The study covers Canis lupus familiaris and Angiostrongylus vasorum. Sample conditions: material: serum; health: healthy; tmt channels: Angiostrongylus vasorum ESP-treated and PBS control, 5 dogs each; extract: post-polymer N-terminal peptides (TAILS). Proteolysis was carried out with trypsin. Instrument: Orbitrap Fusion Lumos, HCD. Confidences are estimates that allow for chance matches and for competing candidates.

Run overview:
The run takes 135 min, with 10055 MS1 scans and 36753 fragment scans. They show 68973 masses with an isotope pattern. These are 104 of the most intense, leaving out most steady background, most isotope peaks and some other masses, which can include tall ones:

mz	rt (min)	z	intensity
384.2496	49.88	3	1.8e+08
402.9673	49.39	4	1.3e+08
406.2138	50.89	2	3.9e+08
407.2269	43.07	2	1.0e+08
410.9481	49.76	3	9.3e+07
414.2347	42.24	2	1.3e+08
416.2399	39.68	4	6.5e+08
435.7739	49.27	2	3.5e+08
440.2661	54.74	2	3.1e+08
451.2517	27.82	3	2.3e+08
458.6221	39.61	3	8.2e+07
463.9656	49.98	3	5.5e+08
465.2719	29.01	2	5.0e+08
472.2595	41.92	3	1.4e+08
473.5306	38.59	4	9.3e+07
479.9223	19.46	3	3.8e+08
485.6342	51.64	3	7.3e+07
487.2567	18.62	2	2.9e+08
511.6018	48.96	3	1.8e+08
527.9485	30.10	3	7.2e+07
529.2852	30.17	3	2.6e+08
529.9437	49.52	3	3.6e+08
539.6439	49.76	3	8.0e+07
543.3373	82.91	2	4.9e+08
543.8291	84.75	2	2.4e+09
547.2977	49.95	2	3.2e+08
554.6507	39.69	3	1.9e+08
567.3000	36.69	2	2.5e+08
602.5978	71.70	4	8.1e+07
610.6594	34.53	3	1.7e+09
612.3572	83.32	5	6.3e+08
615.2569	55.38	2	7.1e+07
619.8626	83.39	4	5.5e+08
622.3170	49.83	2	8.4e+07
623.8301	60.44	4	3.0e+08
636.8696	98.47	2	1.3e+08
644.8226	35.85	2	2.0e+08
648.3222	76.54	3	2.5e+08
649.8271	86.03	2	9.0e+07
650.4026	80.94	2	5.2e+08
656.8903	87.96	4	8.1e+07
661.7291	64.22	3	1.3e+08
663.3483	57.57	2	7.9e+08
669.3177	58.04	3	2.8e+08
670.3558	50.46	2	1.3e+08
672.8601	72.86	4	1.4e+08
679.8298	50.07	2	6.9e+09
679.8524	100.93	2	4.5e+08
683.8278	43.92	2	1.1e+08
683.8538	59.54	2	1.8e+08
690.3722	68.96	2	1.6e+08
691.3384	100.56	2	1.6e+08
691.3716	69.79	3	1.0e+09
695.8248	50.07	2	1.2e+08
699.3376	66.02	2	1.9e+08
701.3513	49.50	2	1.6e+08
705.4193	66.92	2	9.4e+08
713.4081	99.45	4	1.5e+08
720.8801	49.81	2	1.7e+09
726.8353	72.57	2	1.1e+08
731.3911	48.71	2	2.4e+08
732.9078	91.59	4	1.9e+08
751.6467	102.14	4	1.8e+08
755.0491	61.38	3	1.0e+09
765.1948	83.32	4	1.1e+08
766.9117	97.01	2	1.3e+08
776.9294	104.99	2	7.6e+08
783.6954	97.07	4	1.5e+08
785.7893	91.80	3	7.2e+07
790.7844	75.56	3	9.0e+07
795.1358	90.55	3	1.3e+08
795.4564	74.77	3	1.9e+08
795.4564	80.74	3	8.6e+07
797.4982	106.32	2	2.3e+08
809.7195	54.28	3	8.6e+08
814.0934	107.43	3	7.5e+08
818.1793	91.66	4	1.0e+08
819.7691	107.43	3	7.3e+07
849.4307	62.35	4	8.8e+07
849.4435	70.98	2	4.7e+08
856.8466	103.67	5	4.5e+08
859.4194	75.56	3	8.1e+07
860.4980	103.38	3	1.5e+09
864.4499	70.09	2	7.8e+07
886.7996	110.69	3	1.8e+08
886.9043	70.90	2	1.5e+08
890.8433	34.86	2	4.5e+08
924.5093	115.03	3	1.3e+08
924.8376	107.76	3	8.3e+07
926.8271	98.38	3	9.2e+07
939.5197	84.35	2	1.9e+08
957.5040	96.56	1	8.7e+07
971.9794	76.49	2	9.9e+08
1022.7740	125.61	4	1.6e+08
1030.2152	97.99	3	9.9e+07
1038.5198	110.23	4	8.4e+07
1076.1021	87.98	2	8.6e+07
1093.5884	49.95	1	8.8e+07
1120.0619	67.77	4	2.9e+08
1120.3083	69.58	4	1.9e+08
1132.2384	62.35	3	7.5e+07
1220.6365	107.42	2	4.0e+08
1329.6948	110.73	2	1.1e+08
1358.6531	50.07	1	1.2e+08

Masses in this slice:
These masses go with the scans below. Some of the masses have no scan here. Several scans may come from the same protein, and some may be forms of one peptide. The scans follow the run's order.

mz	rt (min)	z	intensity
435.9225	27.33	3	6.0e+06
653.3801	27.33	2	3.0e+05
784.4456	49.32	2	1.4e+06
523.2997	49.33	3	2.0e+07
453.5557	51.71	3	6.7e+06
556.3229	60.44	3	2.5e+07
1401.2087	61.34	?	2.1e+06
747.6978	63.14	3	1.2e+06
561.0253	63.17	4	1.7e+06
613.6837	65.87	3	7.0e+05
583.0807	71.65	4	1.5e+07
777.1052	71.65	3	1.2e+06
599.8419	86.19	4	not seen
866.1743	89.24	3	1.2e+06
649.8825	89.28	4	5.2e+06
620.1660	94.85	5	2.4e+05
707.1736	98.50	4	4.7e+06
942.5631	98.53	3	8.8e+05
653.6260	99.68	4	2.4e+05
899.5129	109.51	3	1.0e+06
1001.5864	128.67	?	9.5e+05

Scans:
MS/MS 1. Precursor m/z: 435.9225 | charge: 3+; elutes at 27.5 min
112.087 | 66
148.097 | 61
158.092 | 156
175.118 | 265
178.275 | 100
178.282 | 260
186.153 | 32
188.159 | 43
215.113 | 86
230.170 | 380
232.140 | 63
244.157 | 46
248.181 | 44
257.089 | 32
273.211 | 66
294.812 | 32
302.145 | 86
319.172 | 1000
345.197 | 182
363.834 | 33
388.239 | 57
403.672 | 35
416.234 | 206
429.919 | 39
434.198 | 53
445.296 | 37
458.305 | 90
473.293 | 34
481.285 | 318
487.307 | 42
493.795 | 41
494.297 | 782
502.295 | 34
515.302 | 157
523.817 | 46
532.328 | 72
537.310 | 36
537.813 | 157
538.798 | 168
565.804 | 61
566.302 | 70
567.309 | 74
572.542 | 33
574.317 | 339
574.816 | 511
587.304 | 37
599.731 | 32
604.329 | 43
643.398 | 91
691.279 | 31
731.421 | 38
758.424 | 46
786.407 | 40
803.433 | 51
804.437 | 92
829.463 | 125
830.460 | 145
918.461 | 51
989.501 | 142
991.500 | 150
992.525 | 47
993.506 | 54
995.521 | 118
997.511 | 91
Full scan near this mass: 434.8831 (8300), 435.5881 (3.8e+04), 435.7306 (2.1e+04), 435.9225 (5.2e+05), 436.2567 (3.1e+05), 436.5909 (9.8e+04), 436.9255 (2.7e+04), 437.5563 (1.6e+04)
Sequence: (tmt)-DAVK(tmt)DSGR (confidence 99%)
Assignments: R-NH3 immonium (112.087); y1-NH3 (158.092); y1 (175.118); y2-NH3 (215.113); cleaved tag (230.170); y2 (232.140); y3-NH3 (302.145); y3 (319.172); b1 (345.197); a2 (388.239); b2 (416.234); p-H2O^3 (429.919); y4 (434.198); int. K(tmt)D-CO (445.296); int. K(tmt)D (473.293); y7^2 (481.285); a3 (487.307); b5^2 (494.297); b3 (515.302); b6^2 (537.813); int. AVK(tmt)D (643.398)

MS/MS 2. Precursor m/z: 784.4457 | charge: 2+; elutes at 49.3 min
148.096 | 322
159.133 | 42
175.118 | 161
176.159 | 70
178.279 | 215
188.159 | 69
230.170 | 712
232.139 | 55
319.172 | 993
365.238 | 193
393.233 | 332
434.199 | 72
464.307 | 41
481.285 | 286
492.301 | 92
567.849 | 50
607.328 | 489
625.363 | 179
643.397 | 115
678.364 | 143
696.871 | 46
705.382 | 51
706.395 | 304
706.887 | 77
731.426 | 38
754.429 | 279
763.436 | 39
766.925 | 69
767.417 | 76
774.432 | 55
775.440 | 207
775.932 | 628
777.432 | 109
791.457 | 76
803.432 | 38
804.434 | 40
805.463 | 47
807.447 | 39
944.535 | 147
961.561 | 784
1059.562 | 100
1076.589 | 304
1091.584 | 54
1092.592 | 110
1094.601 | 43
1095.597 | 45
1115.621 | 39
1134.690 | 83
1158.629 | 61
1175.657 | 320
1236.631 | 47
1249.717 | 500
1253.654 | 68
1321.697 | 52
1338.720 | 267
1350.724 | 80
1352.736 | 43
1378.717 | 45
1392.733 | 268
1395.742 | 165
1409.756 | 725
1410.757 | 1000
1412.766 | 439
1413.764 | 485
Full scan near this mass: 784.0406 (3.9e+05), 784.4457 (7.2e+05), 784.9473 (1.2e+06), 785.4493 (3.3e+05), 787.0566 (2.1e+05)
Compared with scan 1, this peptide measures about 262.13 Da heavier. Shared peaks include scan 1's y1, y2, y3, y4 and y7^2. Moved by the same mass, divided by the ion's charge: that scan's b1 to 607.328 (b3 here), b2 to 678.364 (b4 here), b3 to 777.432 (b5 here), b5^2 to 625.363 (b7^2 here).
Sequence: (tmt)-YVDAVK(tmt)DSGR (confidence 99%)
Assignments: y1 (175.118); cleaved tag (230.170); y2 (232.139); y3 (319.172); a1 (365.238); b1 (393.233); y4 (434.199); a2 (464.307); y7^2 (481.285); b2 (492.301); b6^2 (567.849); b3 (607.328); b7^2 (625.363); int. DAVK(tmt) (643.397); b4 (678.364); y5-NH3 (774.432); p-H2O^2 (775.440); p-NH3^2 (775.932); b5 (777.432); y5 (791.457); y7-NH3 (944.535); y7 (961.561); y8-NH3 (1059.562); y8 (1076.589); b6 (1134.690); y9-NH3 (1158.629); y9 (1175.657); b7 (1249.717)

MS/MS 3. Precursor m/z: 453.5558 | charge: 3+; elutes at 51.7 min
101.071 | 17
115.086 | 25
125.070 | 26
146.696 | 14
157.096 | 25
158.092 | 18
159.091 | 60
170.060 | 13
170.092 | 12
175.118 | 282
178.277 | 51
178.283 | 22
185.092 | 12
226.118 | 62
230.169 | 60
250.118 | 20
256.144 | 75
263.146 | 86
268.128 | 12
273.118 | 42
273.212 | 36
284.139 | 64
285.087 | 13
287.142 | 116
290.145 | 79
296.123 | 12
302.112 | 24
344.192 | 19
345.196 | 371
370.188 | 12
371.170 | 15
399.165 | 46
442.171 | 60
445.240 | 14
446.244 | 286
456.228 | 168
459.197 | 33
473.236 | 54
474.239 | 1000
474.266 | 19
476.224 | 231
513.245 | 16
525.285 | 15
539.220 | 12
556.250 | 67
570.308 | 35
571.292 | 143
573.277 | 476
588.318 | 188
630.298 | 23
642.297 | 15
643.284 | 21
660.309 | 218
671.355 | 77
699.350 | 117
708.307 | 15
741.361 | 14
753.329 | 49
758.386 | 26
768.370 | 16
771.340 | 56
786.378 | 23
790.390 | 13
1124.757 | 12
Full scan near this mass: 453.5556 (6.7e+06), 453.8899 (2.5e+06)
Sequence: (tmt)-DEPQSPWDR (confidence 99%)
Assignments: Q immonium (101.071); int. SP-CO (157.096); y1-NH3 (158.092); W immonium (159.091); y1 (175.118); int. SP (185.092); int. PQ (226.118); cleaved tag (230.169); int. PW-CO (256.144); y2-NH3 (273.118); int. PW (284.139); y4^2 (287.142); y2 (290.145); int. WD (302.112); b1 (345.196); int. SPW (371.170); int. PWD (399.165); a2 (446.244); b2-H2O (456.228); y3-NH3 (459.197); b2 (474.239); y3 (476.224); y4-NH3 (556.250); b3 (571.292); y4 (573.277); y5-H2O (642.297); y5-NH3 (643.284); y5 (660.309); a4 (671.355); b4 (699.350); a5 (758.386); b5-H2O (768.370); y6-NH3 (771.340); b5 (786.378)

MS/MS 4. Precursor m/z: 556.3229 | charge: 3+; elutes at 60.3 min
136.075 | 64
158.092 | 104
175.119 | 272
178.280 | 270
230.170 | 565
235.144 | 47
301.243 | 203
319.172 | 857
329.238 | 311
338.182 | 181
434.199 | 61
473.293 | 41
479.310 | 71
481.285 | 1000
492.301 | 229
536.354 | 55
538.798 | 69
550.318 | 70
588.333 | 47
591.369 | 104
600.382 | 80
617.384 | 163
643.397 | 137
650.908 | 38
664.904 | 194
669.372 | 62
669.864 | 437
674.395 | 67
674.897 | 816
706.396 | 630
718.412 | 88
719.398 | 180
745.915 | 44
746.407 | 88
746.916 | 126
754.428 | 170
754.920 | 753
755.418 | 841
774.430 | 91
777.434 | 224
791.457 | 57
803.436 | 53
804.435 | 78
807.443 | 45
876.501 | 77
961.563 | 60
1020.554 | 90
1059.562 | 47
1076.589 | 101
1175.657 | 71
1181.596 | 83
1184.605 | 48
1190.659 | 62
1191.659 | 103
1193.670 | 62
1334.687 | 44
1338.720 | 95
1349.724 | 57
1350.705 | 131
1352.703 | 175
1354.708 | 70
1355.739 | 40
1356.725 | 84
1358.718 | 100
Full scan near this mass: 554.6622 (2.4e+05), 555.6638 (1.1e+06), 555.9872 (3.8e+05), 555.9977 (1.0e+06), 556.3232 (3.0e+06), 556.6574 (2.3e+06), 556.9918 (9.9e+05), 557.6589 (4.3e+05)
Relative to scan 2, the neutral mass is about 99.07 Da heavier. Recurring here: that scan's y1, y3, y4, y5, y7, y7^2, y8 and y9. Shifted by that mass: scan 2's b1 to 492.301 (b2 here), b2 to 591.369 (b3 here), b3 to 706.396 (b4 here), b4 to 777.434 (b5 here), b5 to 876.501 (b6 here).
Sequence: (tmt)-VYVDAVK(tmt)DSGR (confidence 99%)
Assignments: Y immonium (136.075); y1-NH3 (158.092); y1 (175.119); cleaved tag (230.170); a1 (301.243); y3 (319.172); b1 (329.238); y4 (434.199); int. K(tmt)D (473.293); y7^2 (481.285); b2 (492.301); y8^2 (538.798); p-H2O^3 (550.318); y9^2 (588.333); b3 (591.369); b7^2 (617.384); int. DAVK(tmt) (643.397); y10^2 (669.864); b8^2 (674.897); b4 (706.396); b9^2 (718.412); b10^2 (746.916); y5-NH3 (774.430); b5 (777.434); y5 (791.457); b6 (876.501); y7 (961.563); y8-NH3 (1059.562); y8 (1076.589); y9 (1175.657); y10 (1338.720)

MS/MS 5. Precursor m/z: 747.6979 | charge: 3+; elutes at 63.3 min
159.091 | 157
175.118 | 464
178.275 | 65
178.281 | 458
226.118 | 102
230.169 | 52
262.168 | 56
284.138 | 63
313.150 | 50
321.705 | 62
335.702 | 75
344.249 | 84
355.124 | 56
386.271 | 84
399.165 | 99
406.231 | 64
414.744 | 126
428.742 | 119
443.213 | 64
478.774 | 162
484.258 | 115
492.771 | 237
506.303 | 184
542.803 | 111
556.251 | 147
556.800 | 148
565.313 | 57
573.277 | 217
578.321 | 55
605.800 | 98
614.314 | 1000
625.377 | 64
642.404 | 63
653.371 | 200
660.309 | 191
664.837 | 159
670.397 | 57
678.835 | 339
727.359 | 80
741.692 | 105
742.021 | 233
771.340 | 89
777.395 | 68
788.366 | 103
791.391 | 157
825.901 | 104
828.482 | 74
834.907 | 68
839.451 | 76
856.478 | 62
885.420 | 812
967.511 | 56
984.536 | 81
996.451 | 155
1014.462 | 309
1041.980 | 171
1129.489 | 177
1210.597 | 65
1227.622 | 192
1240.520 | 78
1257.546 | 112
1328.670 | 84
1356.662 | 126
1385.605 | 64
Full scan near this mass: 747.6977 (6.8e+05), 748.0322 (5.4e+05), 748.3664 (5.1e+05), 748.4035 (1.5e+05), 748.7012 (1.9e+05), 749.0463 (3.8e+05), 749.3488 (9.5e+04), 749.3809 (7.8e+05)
Compared with scan 3, the neutral mass is about 882.43 Da heavier. The peaks in common include scan 3's y1, y4 and y5. Shifted by that mass: that scan's b1 to 1227.622 (b7 here), b2 to 1356.662 (b8 here).
Sequence: (tmt)-RHFWQQDEPQSPWDR (confidence 99%)
Assignments: W immonium (159.091); y1 (175.118); int. PQ (226.118); cleaved tag (230.169); b2^2 (262.168); int. PW (284.138); int. PQS (313.150); b3^2 (335.702); b1 (386.271); int. PWD (399.165); b4^2 (428.742); y7^2 (443.213); b5-NH3^2 (484.258); b5^2 (492.771); b2-NH3 (506.303); y4-NH3 (556.251); b6^2 (556.800); y4 (573.277); b7-NH3^2 (605.800); b7^2 (614.314); a3 (642.404); b3-NH3 (653.371); y5 (660.309); b3 (670.397); b8^2 (678.835); b9^2 (727.359); p-H2O^3 (741.692); p-NH3^3 (742.021); y6-NH3 (771.340); y6 (788.366); b10^2 (791.391); b11-H2O^2 (825.901); a4 (828.482); b11^2 (834.907); b4-NH3 (839.451); b4 (856.478); y7 (885.420); b5-NH3 (967.511); b5 (984.536); y8-H2O (996.451); y8 (1014.462); y9 (1129.489); b7-NH3 (1210.597); b7 (1227.622); y10-NH3 (1240.520); y10 (1257.546); a8 (1328.670); b8 (1356.662); y11 (1385.605)

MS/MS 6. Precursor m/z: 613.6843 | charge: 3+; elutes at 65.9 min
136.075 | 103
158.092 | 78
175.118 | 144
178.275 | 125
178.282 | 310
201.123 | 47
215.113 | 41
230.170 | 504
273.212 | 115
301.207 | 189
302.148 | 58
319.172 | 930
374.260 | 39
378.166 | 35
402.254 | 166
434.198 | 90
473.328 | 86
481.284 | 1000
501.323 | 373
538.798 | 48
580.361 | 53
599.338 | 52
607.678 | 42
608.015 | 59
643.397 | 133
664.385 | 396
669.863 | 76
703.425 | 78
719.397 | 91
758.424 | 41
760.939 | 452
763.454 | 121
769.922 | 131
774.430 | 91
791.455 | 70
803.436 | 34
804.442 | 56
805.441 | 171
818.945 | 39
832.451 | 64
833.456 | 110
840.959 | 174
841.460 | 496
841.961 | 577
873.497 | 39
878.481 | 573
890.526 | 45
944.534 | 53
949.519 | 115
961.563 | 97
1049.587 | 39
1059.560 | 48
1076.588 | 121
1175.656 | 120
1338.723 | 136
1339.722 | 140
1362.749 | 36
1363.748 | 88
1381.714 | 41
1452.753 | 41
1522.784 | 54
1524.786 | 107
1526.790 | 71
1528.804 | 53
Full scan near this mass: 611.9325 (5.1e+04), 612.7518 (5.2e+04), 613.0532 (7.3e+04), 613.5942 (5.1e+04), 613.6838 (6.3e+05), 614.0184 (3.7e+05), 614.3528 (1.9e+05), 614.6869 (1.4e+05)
Compared with scan 4, the neutral mass is about 172.08 Da heavier. Shared peaks include scan 4's y5, y7, y7^2, y8, y8^2, y9, y10 and y10^2. Moved by the same mass: scan 4's b1 to 501.323 (b3 here), b2 to 664.385 (b4 here), b3 to 763.454 (b5 here), b4 to 878.481 (b6 here), b5 to 949.519 (b7 here).
Sequence: (tmt)-ATVYVDAVK(tmt)DSGR (confidence 99%)
Assignments: Y immonium (136.075); y1-NH3 (158.092); y1 (175.118); int. TV (201.123); y2-NH3 (215.113); cleaved tag (230.170); a1 (273.212); b1 (301.207); y3-NH3 (302.148); y3 (319.172); a2 (374.260); int. YVD (378.166); b2 (402.254); y4 (434.198); a3 (473.328); y7^2 (481.284); b3 (501.323); y8^2 (538.798); p-H2O^3 (607.678); p-H2O^3+i (608.015); int. DAVK(tmt) (643.397); b4 (664.385); y10^2 (669.863); b9^2 (703.425); y11^2 (719.397); b10^2 (760.939); b5 (763.454); y12^2 (769.922); y5-NH3 (774.430); y5 (791.455); y6-NH3 (873.497); b6 (878.481); y6 (890.526); y7-NH3 (944.534); b7 (949.519); y7 (961.563); y8-NH3 (1059.560); y8 (1076.588); y9 (1175.656); y10 (1338.723); y10+i (1339.722)

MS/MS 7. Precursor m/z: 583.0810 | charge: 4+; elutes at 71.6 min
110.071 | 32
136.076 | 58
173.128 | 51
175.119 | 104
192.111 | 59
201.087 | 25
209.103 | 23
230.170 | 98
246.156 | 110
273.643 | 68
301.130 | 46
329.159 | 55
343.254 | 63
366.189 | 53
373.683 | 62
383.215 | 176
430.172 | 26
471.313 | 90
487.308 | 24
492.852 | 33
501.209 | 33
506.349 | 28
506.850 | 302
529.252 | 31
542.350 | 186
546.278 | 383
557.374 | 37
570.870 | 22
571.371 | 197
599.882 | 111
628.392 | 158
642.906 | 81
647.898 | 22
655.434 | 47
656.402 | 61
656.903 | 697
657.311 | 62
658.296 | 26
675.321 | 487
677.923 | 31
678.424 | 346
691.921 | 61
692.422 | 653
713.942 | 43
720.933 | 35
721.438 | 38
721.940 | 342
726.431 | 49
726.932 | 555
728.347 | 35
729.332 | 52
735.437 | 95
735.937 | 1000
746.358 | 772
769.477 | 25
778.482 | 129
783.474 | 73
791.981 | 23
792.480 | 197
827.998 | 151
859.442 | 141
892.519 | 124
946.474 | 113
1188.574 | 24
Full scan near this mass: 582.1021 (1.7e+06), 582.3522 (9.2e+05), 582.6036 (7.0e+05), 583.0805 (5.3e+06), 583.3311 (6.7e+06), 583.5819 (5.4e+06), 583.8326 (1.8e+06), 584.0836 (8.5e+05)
Sequence: (tmt)-LQALK(tmt)EGGGASLAEYHAR (confidence 99%)
Assignments: H immonium (110.071); Y immonium (136.076); y1 (175.119); y3^2 (192.111); int. AE (201.087); int. HA (209.103); cleaved tag (230.170); y2 (246.156); y4^2 (273.643); int. YH (301.130); y5-H2O^2 (329.159); b1 (343.254); y3-NH3 (366.189); y6^2 (373.683); y3 (383.215); int. EYH (430.172); b2 (471.313); int. K(tmt)E (487.308); int. AEYH (501.209); b5^2 (506.850); y4-NH3 (529.252); b3 (542.350); y4 (546.278); b6^2 (571.371); b7^2 (599.882); b8^2 (628.392); b9-H2O^2 (647.898); b4 (655.434); b9^2 (656.903); y5-H2O (657.311); y5-NH3 (658.296); y5 (675.321); b10^2 (692.422); b11-H2O^2 (726.932); y6-H2O (728.347); y6-NH3 (729.332); b11^2 (735.937); y6 (746.358); b12-H2O^2 (783.474); b12^2 (792.480); b13^2 (827.998); y7 (859.442); b14^2 (892.519); y8 (946.474); y12 (1188.574)

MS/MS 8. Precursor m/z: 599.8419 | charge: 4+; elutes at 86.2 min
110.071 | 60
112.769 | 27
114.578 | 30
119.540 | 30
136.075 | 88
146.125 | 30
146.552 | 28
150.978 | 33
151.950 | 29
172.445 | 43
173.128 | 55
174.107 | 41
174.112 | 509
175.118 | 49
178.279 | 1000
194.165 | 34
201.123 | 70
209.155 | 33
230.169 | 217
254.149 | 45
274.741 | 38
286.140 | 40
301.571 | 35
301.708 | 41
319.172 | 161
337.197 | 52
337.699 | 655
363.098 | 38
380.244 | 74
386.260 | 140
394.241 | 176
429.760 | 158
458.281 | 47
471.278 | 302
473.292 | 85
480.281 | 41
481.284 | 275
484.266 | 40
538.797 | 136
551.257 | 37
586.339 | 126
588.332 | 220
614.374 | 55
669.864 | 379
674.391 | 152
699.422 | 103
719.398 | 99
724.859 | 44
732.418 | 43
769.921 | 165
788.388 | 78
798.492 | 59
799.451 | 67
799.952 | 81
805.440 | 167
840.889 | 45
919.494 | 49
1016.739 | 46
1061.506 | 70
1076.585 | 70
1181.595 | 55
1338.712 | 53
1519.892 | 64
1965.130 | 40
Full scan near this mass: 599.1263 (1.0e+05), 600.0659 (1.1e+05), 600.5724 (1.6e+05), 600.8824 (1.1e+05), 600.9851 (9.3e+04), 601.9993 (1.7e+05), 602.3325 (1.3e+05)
Sequence: (tmt)-VK(succ)DLATVYVDAVK(tmt)DSGR isolated at M+2 (confidence 90%)
Assignments: Y immonium (136.075); y1 (175.118); cleaved tag (230.169); int. VDA (286.140); y3 (319.172); y7^2 (481.284); y8^2 (538.797); y9^2 (588.332); y10^2 (669.864); y11^2 (719.398); y12^2 (769.921); y13^2 (805.440); y15^2 (919.494); y8 (1076.585); y10 (1338.712)

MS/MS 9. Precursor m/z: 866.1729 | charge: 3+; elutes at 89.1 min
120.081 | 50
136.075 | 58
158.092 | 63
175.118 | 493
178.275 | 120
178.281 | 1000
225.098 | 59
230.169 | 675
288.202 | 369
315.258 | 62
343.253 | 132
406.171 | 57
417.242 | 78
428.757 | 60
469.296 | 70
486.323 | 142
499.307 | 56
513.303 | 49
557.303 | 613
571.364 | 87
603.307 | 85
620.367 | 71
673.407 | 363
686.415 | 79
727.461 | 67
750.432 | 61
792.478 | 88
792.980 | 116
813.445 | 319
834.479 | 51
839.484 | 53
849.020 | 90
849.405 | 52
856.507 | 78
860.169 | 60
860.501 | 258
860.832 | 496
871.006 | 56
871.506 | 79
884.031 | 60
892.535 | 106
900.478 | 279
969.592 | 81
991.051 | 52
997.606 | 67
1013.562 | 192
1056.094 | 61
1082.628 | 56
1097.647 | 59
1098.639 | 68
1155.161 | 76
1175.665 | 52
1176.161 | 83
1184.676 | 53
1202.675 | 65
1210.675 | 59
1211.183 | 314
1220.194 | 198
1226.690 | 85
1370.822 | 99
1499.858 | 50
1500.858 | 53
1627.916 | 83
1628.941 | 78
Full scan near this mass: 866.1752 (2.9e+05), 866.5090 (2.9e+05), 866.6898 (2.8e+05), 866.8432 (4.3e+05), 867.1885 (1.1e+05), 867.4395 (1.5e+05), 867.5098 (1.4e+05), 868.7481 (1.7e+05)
Sequence: QK(tmt)LQELQEK(tmt)LSPLGEELR (confidence 99%)
Assignments: y1-NH3 (158.092); y1 (175.118); cleaved tag (230.169); y2 (288.202); y3 (417.242); b5^2 (428.757); b2-NH3 (469.296); b2 (486.323); y5 (603.307); b4 (727.461); y11^2 (750.432); b9^2 (792.478); b9^2+i (792.980); y7 (813.445); b5-NH3 (839.484); b10^2 (849.020); b5 (856.507); p-H2O^3 (860.169); p-NH3^3 (860.501); p-NH3^3+i (860.832); y13^2 (871.006); y13^2+i (871.506); b11-NH3^2 (884.031); b11^2 (892.535); y8 (900.478); b6 (969.592); y15-NH3^2 (991.051); b13^2 (997.606); y9 (1013.562); y16^2 (1056.094); b7 (1097.647); b16^2 (1155.161); b8 (1226.690); y10 (1370.822); y11 (1499.858); y11+i (1500.858); y12 (1627.916)

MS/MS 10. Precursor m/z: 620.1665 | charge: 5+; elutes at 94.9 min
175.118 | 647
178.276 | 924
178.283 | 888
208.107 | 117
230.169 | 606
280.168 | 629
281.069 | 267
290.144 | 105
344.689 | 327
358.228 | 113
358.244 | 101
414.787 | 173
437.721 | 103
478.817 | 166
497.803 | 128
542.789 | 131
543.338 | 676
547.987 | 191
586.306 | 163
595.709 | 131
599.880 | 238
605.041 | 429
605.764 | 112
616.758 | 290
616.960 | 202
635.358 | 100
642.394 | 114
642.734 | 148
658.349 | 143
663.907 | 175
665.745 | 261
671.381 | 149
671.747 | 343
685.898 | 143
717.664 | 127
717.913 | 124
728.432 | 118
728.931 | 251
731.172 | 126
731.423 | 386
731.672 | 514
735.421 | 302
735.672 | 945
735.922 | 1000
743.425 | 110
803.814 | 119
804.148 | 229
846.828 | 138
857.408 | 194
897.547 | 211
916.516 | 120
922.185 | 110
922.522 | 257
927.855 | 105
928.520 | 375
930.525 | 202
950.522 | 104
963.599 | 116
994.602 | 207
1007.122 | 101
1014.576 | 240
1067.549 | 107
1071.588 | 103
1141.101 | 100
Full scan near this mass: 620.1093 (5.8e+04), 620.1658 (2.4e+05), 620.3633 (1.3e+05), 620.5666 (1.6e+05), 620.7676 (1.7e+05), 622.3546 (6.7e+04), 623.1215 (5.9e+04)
Sequence: (tmt)-QK(tmt)LQELQEK(tmt)LSPLGEELRDR (confidence 99%)
Assignments: y1 (175.118); cleaved tag (230.169); y4^2 (280.168); y2 (290.144); y5^2 (344.689); b1 (358.228); b2^2 (358.244); b3^2 (414.787); y7^2 (437.721); b4^2 (478.817); y9^2 (542.789); b5^2 (543.338); y12^3 (547.987); y10^2 (586.306); b6^2 (599.880); b9^3 (605.041); p-NH3^5 (616.758); p-NH3^5+i (616.960); b10^3 (642.734); b7^2 (663.907); y15^3 (671.381); b11^3 (671.747); b8^2 (728.432); b15^3 (803.814); b15^3+i (804.148); b16^3 (846.828); y7-NH3 (857.408); b10^2 (963.599); b11^2 (1007.122); y9-NH3 (1067.549)

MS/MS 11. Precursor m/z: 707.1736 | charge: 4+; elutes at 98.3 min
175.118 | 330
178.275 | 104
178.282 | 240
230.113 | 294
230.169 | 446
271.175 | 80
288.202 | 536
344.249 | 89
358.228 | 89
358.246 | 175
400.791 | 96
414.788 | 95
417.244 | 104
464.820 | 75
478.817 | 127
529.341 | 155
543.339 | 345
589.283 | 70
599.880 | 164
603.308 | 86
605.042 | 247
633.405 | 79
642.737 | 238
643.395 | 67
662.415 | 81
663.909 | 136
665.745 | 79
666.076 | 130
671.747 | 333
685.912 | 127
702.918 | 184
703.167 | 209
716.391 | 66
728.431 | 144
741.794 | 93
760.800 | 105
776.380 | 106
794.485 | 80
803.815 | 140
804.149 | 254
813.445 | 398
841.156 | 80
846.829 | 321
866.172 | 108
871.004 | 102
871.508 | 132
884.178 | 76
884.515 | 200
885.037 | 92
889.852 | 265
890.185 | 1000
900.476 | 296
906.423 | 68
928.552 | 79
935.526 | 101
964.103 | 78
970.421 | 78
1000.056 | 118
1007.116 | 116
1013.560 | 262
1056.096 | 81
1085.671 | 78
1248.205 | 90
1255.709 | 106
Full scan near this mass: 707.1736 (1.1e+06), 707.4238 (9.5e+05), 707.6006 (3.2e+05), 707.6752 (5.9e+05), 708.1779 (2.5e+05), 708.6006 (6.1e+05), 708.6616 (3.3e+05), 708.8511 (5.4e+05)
Relative to scan 9, this peptide measures about 229.17 Da heavier. Shared peaks include that scan's y2, y3, y5, y7, y8, y9, y13^2 and y16^2. Shifted by that mass, divided by the ion's charge: scan 9's b5 to 1085.671, b5^2 to 543.339, b11^2 to 1007.116.
Sequence: (tmt)-QK(tmt)LQELQEK(tmt)LSPLGEELR (confidence 99%)
Assignments: y1 (175.118); cleaved tag (230.169); y2-NH3 (271.175); y2 (288.202); b1 (358.228); b2^2 (358.246); b3^2 (414.788); y3 (417.244); b4^2 (478.817); b5^2 (543.339); b6^2 (599.880); y5 (603.308); b9^3 (605.042); b10^3 (642.737); b7^2 (663.909); b11^3 (671.747); y10^2 (685.912); p-NH3^4 (702.918); p-NH3^4+i (703.167); y6 (716.391); b8^2 (728.431); b13^3 (741.794); b14^3 (760.800); b15^3 (803.815); b15^3+i (804.149); y7 (813.445); b16^3 (846.829); y13^2 (871.004); y13^2+i (871.508); b17^3 (884.515); y8 (900.476); y14^2 (935.526); b11^2 (1007.116); y9 (1013.560); y16^2 (1056.096); b5 (1085.671)

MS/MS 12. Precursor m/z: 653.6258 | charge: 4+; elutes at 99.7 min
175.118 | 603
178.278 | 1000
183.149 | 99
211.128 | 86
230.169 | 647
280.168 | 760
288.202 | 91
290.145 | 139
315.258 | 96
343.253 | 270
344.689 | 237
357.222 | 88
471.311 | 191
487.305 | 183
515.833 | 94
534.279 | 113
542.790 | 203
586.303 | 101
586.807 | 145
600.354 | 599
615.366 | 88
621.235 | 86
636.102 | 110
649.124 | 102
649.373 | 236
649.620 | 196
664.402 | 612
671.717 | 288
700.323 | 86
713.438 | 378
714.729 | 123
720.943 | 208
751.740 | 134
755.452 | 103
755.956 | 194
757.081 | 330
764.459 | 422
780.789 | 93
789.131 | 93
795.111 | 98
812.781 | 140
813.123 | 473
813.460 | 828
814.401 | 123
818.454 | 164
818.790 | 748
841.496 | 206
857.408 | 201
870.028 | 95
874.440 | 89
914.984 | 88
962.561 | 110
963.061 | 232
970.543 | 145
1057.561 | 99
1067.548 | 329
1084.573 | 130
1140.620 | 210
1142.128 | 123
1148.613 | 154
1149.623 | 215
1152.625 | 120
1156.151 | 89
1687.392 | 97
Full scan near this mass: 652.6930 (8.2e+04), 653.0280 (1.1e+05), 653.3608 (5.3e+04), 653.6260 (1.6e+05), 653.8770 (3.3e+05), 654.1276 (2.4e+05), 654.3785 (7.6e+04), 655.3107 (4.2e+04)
Compared with scan 10, the neutral mass is about 485.32 Da lighter. The peaks in common include scan 10's y1, y2, y4^2, y5^2, y9^2 and y10^2. Moved by the same mass, divided by the ion's charge: that scan's b10^2 to 720.943 (b8^2 here), b11^2 to 764.459 (b9^2 here).
Sequence: (tmt)-LQELQEK(tmt)LSPLGEELRDR (confidence 99%)
Assignments: y1 (175.118); cleaved tag (230.169); y4^2 (280.168); y2 (290.145); a1 (315.258); b1 (343.253); y5^2 (344.689); b2 (471.311); int. EK(tmt) (487.305); y9-NH3^2 (534.279); y9^2 (542.790); y10^2 (586.303); y10^2+i (586.807); b3 (600.354); int. QEK(tmt) (615.366); p-H2O^4 (649.124); p-NH3^4 (649.373); p-NH3^4+i (649.620); b7^2 (664.402); b4 (713.438); b8^2 (720.943); b9-H2O^2 (755.452); y17^3 (757.081); b9^2 (764.459); b17^3 (813.123); b17^3+i (813.460); b5 (841.496); y7-NH3 (857.408); y7 (874.440); b13^2 (962.561); b13^2+i (963.061); b6 (970.543); y9-NH3 (1067.548); y9 (1084.573)

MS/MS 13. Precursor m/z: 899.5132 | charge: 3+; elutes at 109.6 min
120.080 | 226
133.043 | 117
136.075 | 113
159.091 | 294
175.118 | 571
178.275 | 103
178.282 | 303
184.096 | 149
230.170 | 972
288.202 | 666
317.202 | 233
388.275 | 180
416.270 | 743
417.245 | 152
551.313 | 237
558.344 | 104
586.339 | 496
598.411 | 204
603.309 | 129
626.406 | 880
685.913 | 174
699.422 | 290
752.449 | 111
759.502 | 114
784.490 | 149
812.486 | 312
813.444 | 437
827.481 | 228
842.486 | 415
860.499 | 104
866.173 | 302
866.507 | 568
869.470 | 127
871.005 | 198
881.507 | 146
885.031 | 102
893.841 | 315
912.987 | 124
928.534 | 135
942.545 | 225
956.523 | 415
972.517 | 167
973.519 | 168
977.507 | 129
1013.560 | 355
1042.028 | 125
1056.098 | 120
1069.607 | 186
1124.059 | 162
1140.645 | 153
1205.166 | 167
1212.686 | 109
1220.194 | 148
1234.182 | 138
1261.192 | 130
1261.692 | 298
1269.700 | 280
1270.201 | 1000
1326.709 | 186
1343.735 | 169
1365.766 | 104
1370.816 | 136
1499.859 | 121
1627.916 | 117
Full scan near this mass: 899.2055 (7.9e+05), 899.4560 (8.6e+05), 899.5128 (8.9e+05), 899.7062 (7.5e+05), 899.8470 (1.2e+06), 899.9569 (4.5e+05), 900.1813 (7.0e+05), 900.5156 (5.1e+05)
Relative to scan 9, the neutral mass is about 100.02 Da heavier. Recurring here: scan 9's y5, y7, y9, y10, y11, y12, y13^2 and y16^2. Shifted by that mass: scan 9's b2 to 586.339, b4 to 827.481, b5 to 956.523, b6 to 1069.607, b8 to 1326.709.
Sequence: (tmt)-QK(succ)LQELQEK(tmt)LSPLGEELR (confidence 90%)
Assignments: y1 (175.118); cleaved tag (230.170); y2 (288.202); y3 (417.245); a2 (558.344); b2 (586.339); y5 (603.309); y10^2 (685.913); b3 (699.422); y7 (813.444); b4 (827.481); b9^2 (842.486); y13^2 (871.005); p-NH3^3 (893.841); a5 (928.534); b11^2 (942.545); b5 (956.523); y9 (1013.560); y16^2 (1056.098); b6 (1069.607); b15^2 (1140.645); b16^2 (1205.166); b8 (1326.709); y10 (1370.816); y11 (1499.859); y12 (1627.916)

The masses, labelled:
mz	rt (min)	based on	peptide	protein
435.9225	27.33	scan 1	(tmt)-DAVK(tmt)DSGR	APOA1
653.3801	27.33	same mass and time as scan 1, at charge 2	(tmt)-DAVK(tmt)DSGR	APOA1
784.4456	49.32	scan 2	(tmt)-YVDAVK(tmt)DSGR	APOA1
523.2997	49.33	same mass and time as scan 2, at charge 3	(tmt)-YVDAVK(tmt)DSGR	APOA1
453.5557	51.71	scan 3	(tmt)-DEPQSPWDR	APOA1
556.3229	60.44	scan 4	(tmt)-VYVDAVK(tmt)DSGR	APOA1
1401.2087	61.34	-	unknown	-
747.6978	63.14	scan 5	(tmt)-RHFWQQDEPQSPWDR	APOA1
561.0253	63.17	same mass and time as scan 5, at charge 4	(tmt)-RHFWQQDEPQSPWDR	APOA1
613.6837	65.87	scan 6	(tmt)-ATVYVDAVK(tmt)DSGR	APOA1
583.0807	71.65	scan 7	(tmt)-LQALK(tmt)EGGGASLAEYHAR	a variant or close relative of APOA1
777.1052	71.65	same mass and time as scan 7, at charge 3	(tmt)-LQALK(tmt)EGGGASLAEYHAR	a variant or close relative of APOA1
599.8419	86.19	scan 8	(tmt)-VK(succ)DLATVYVDAVK(tmt)DSGR isolated at M+2	APOA1
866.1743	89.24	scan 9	QK(tmt)LQELQEK(tmt)LSPLGEELR	a variant or close relative of APOA1
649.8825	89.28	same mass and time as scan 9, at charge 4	QK(tmt)LQELQEK(tmt)LSPLGEELR	a variant or close relative of APOA1
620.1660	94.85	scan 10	(tmt)-QK(tmt)LQELQEK(tmt)LSPLGEELRDR	a variant or close relative of APOA1
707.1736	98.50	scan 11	(tmt)-QK(tmt)LQELQEK(tmt)LSPLGEELR	a variant or close relative of APOA1
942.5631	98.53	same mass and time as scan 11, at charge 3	(tmt)-QK(tmt)LQELQEK(tmt)LSPLGEELR	a variant or close relative of APOA1
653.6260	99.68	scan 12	(tmt)-LQELQEK(tmt)LSPLGEELRDR	a variant or close relative of APOA1
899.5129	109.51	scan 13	(tmt)-QK(succ)LQELQEK(tmt)LSPLGEELR	a variant or close relative of APOA1
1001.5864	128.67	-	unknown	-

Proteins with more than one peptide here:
- Scans 1, 2, 3, 4, 5, 6, 7, 8, 9, 10, 11, 12 and 13: 11 peptides of Apolipoprotein A-I (APOA1, P02648, Canis lupus) or of its close relatives.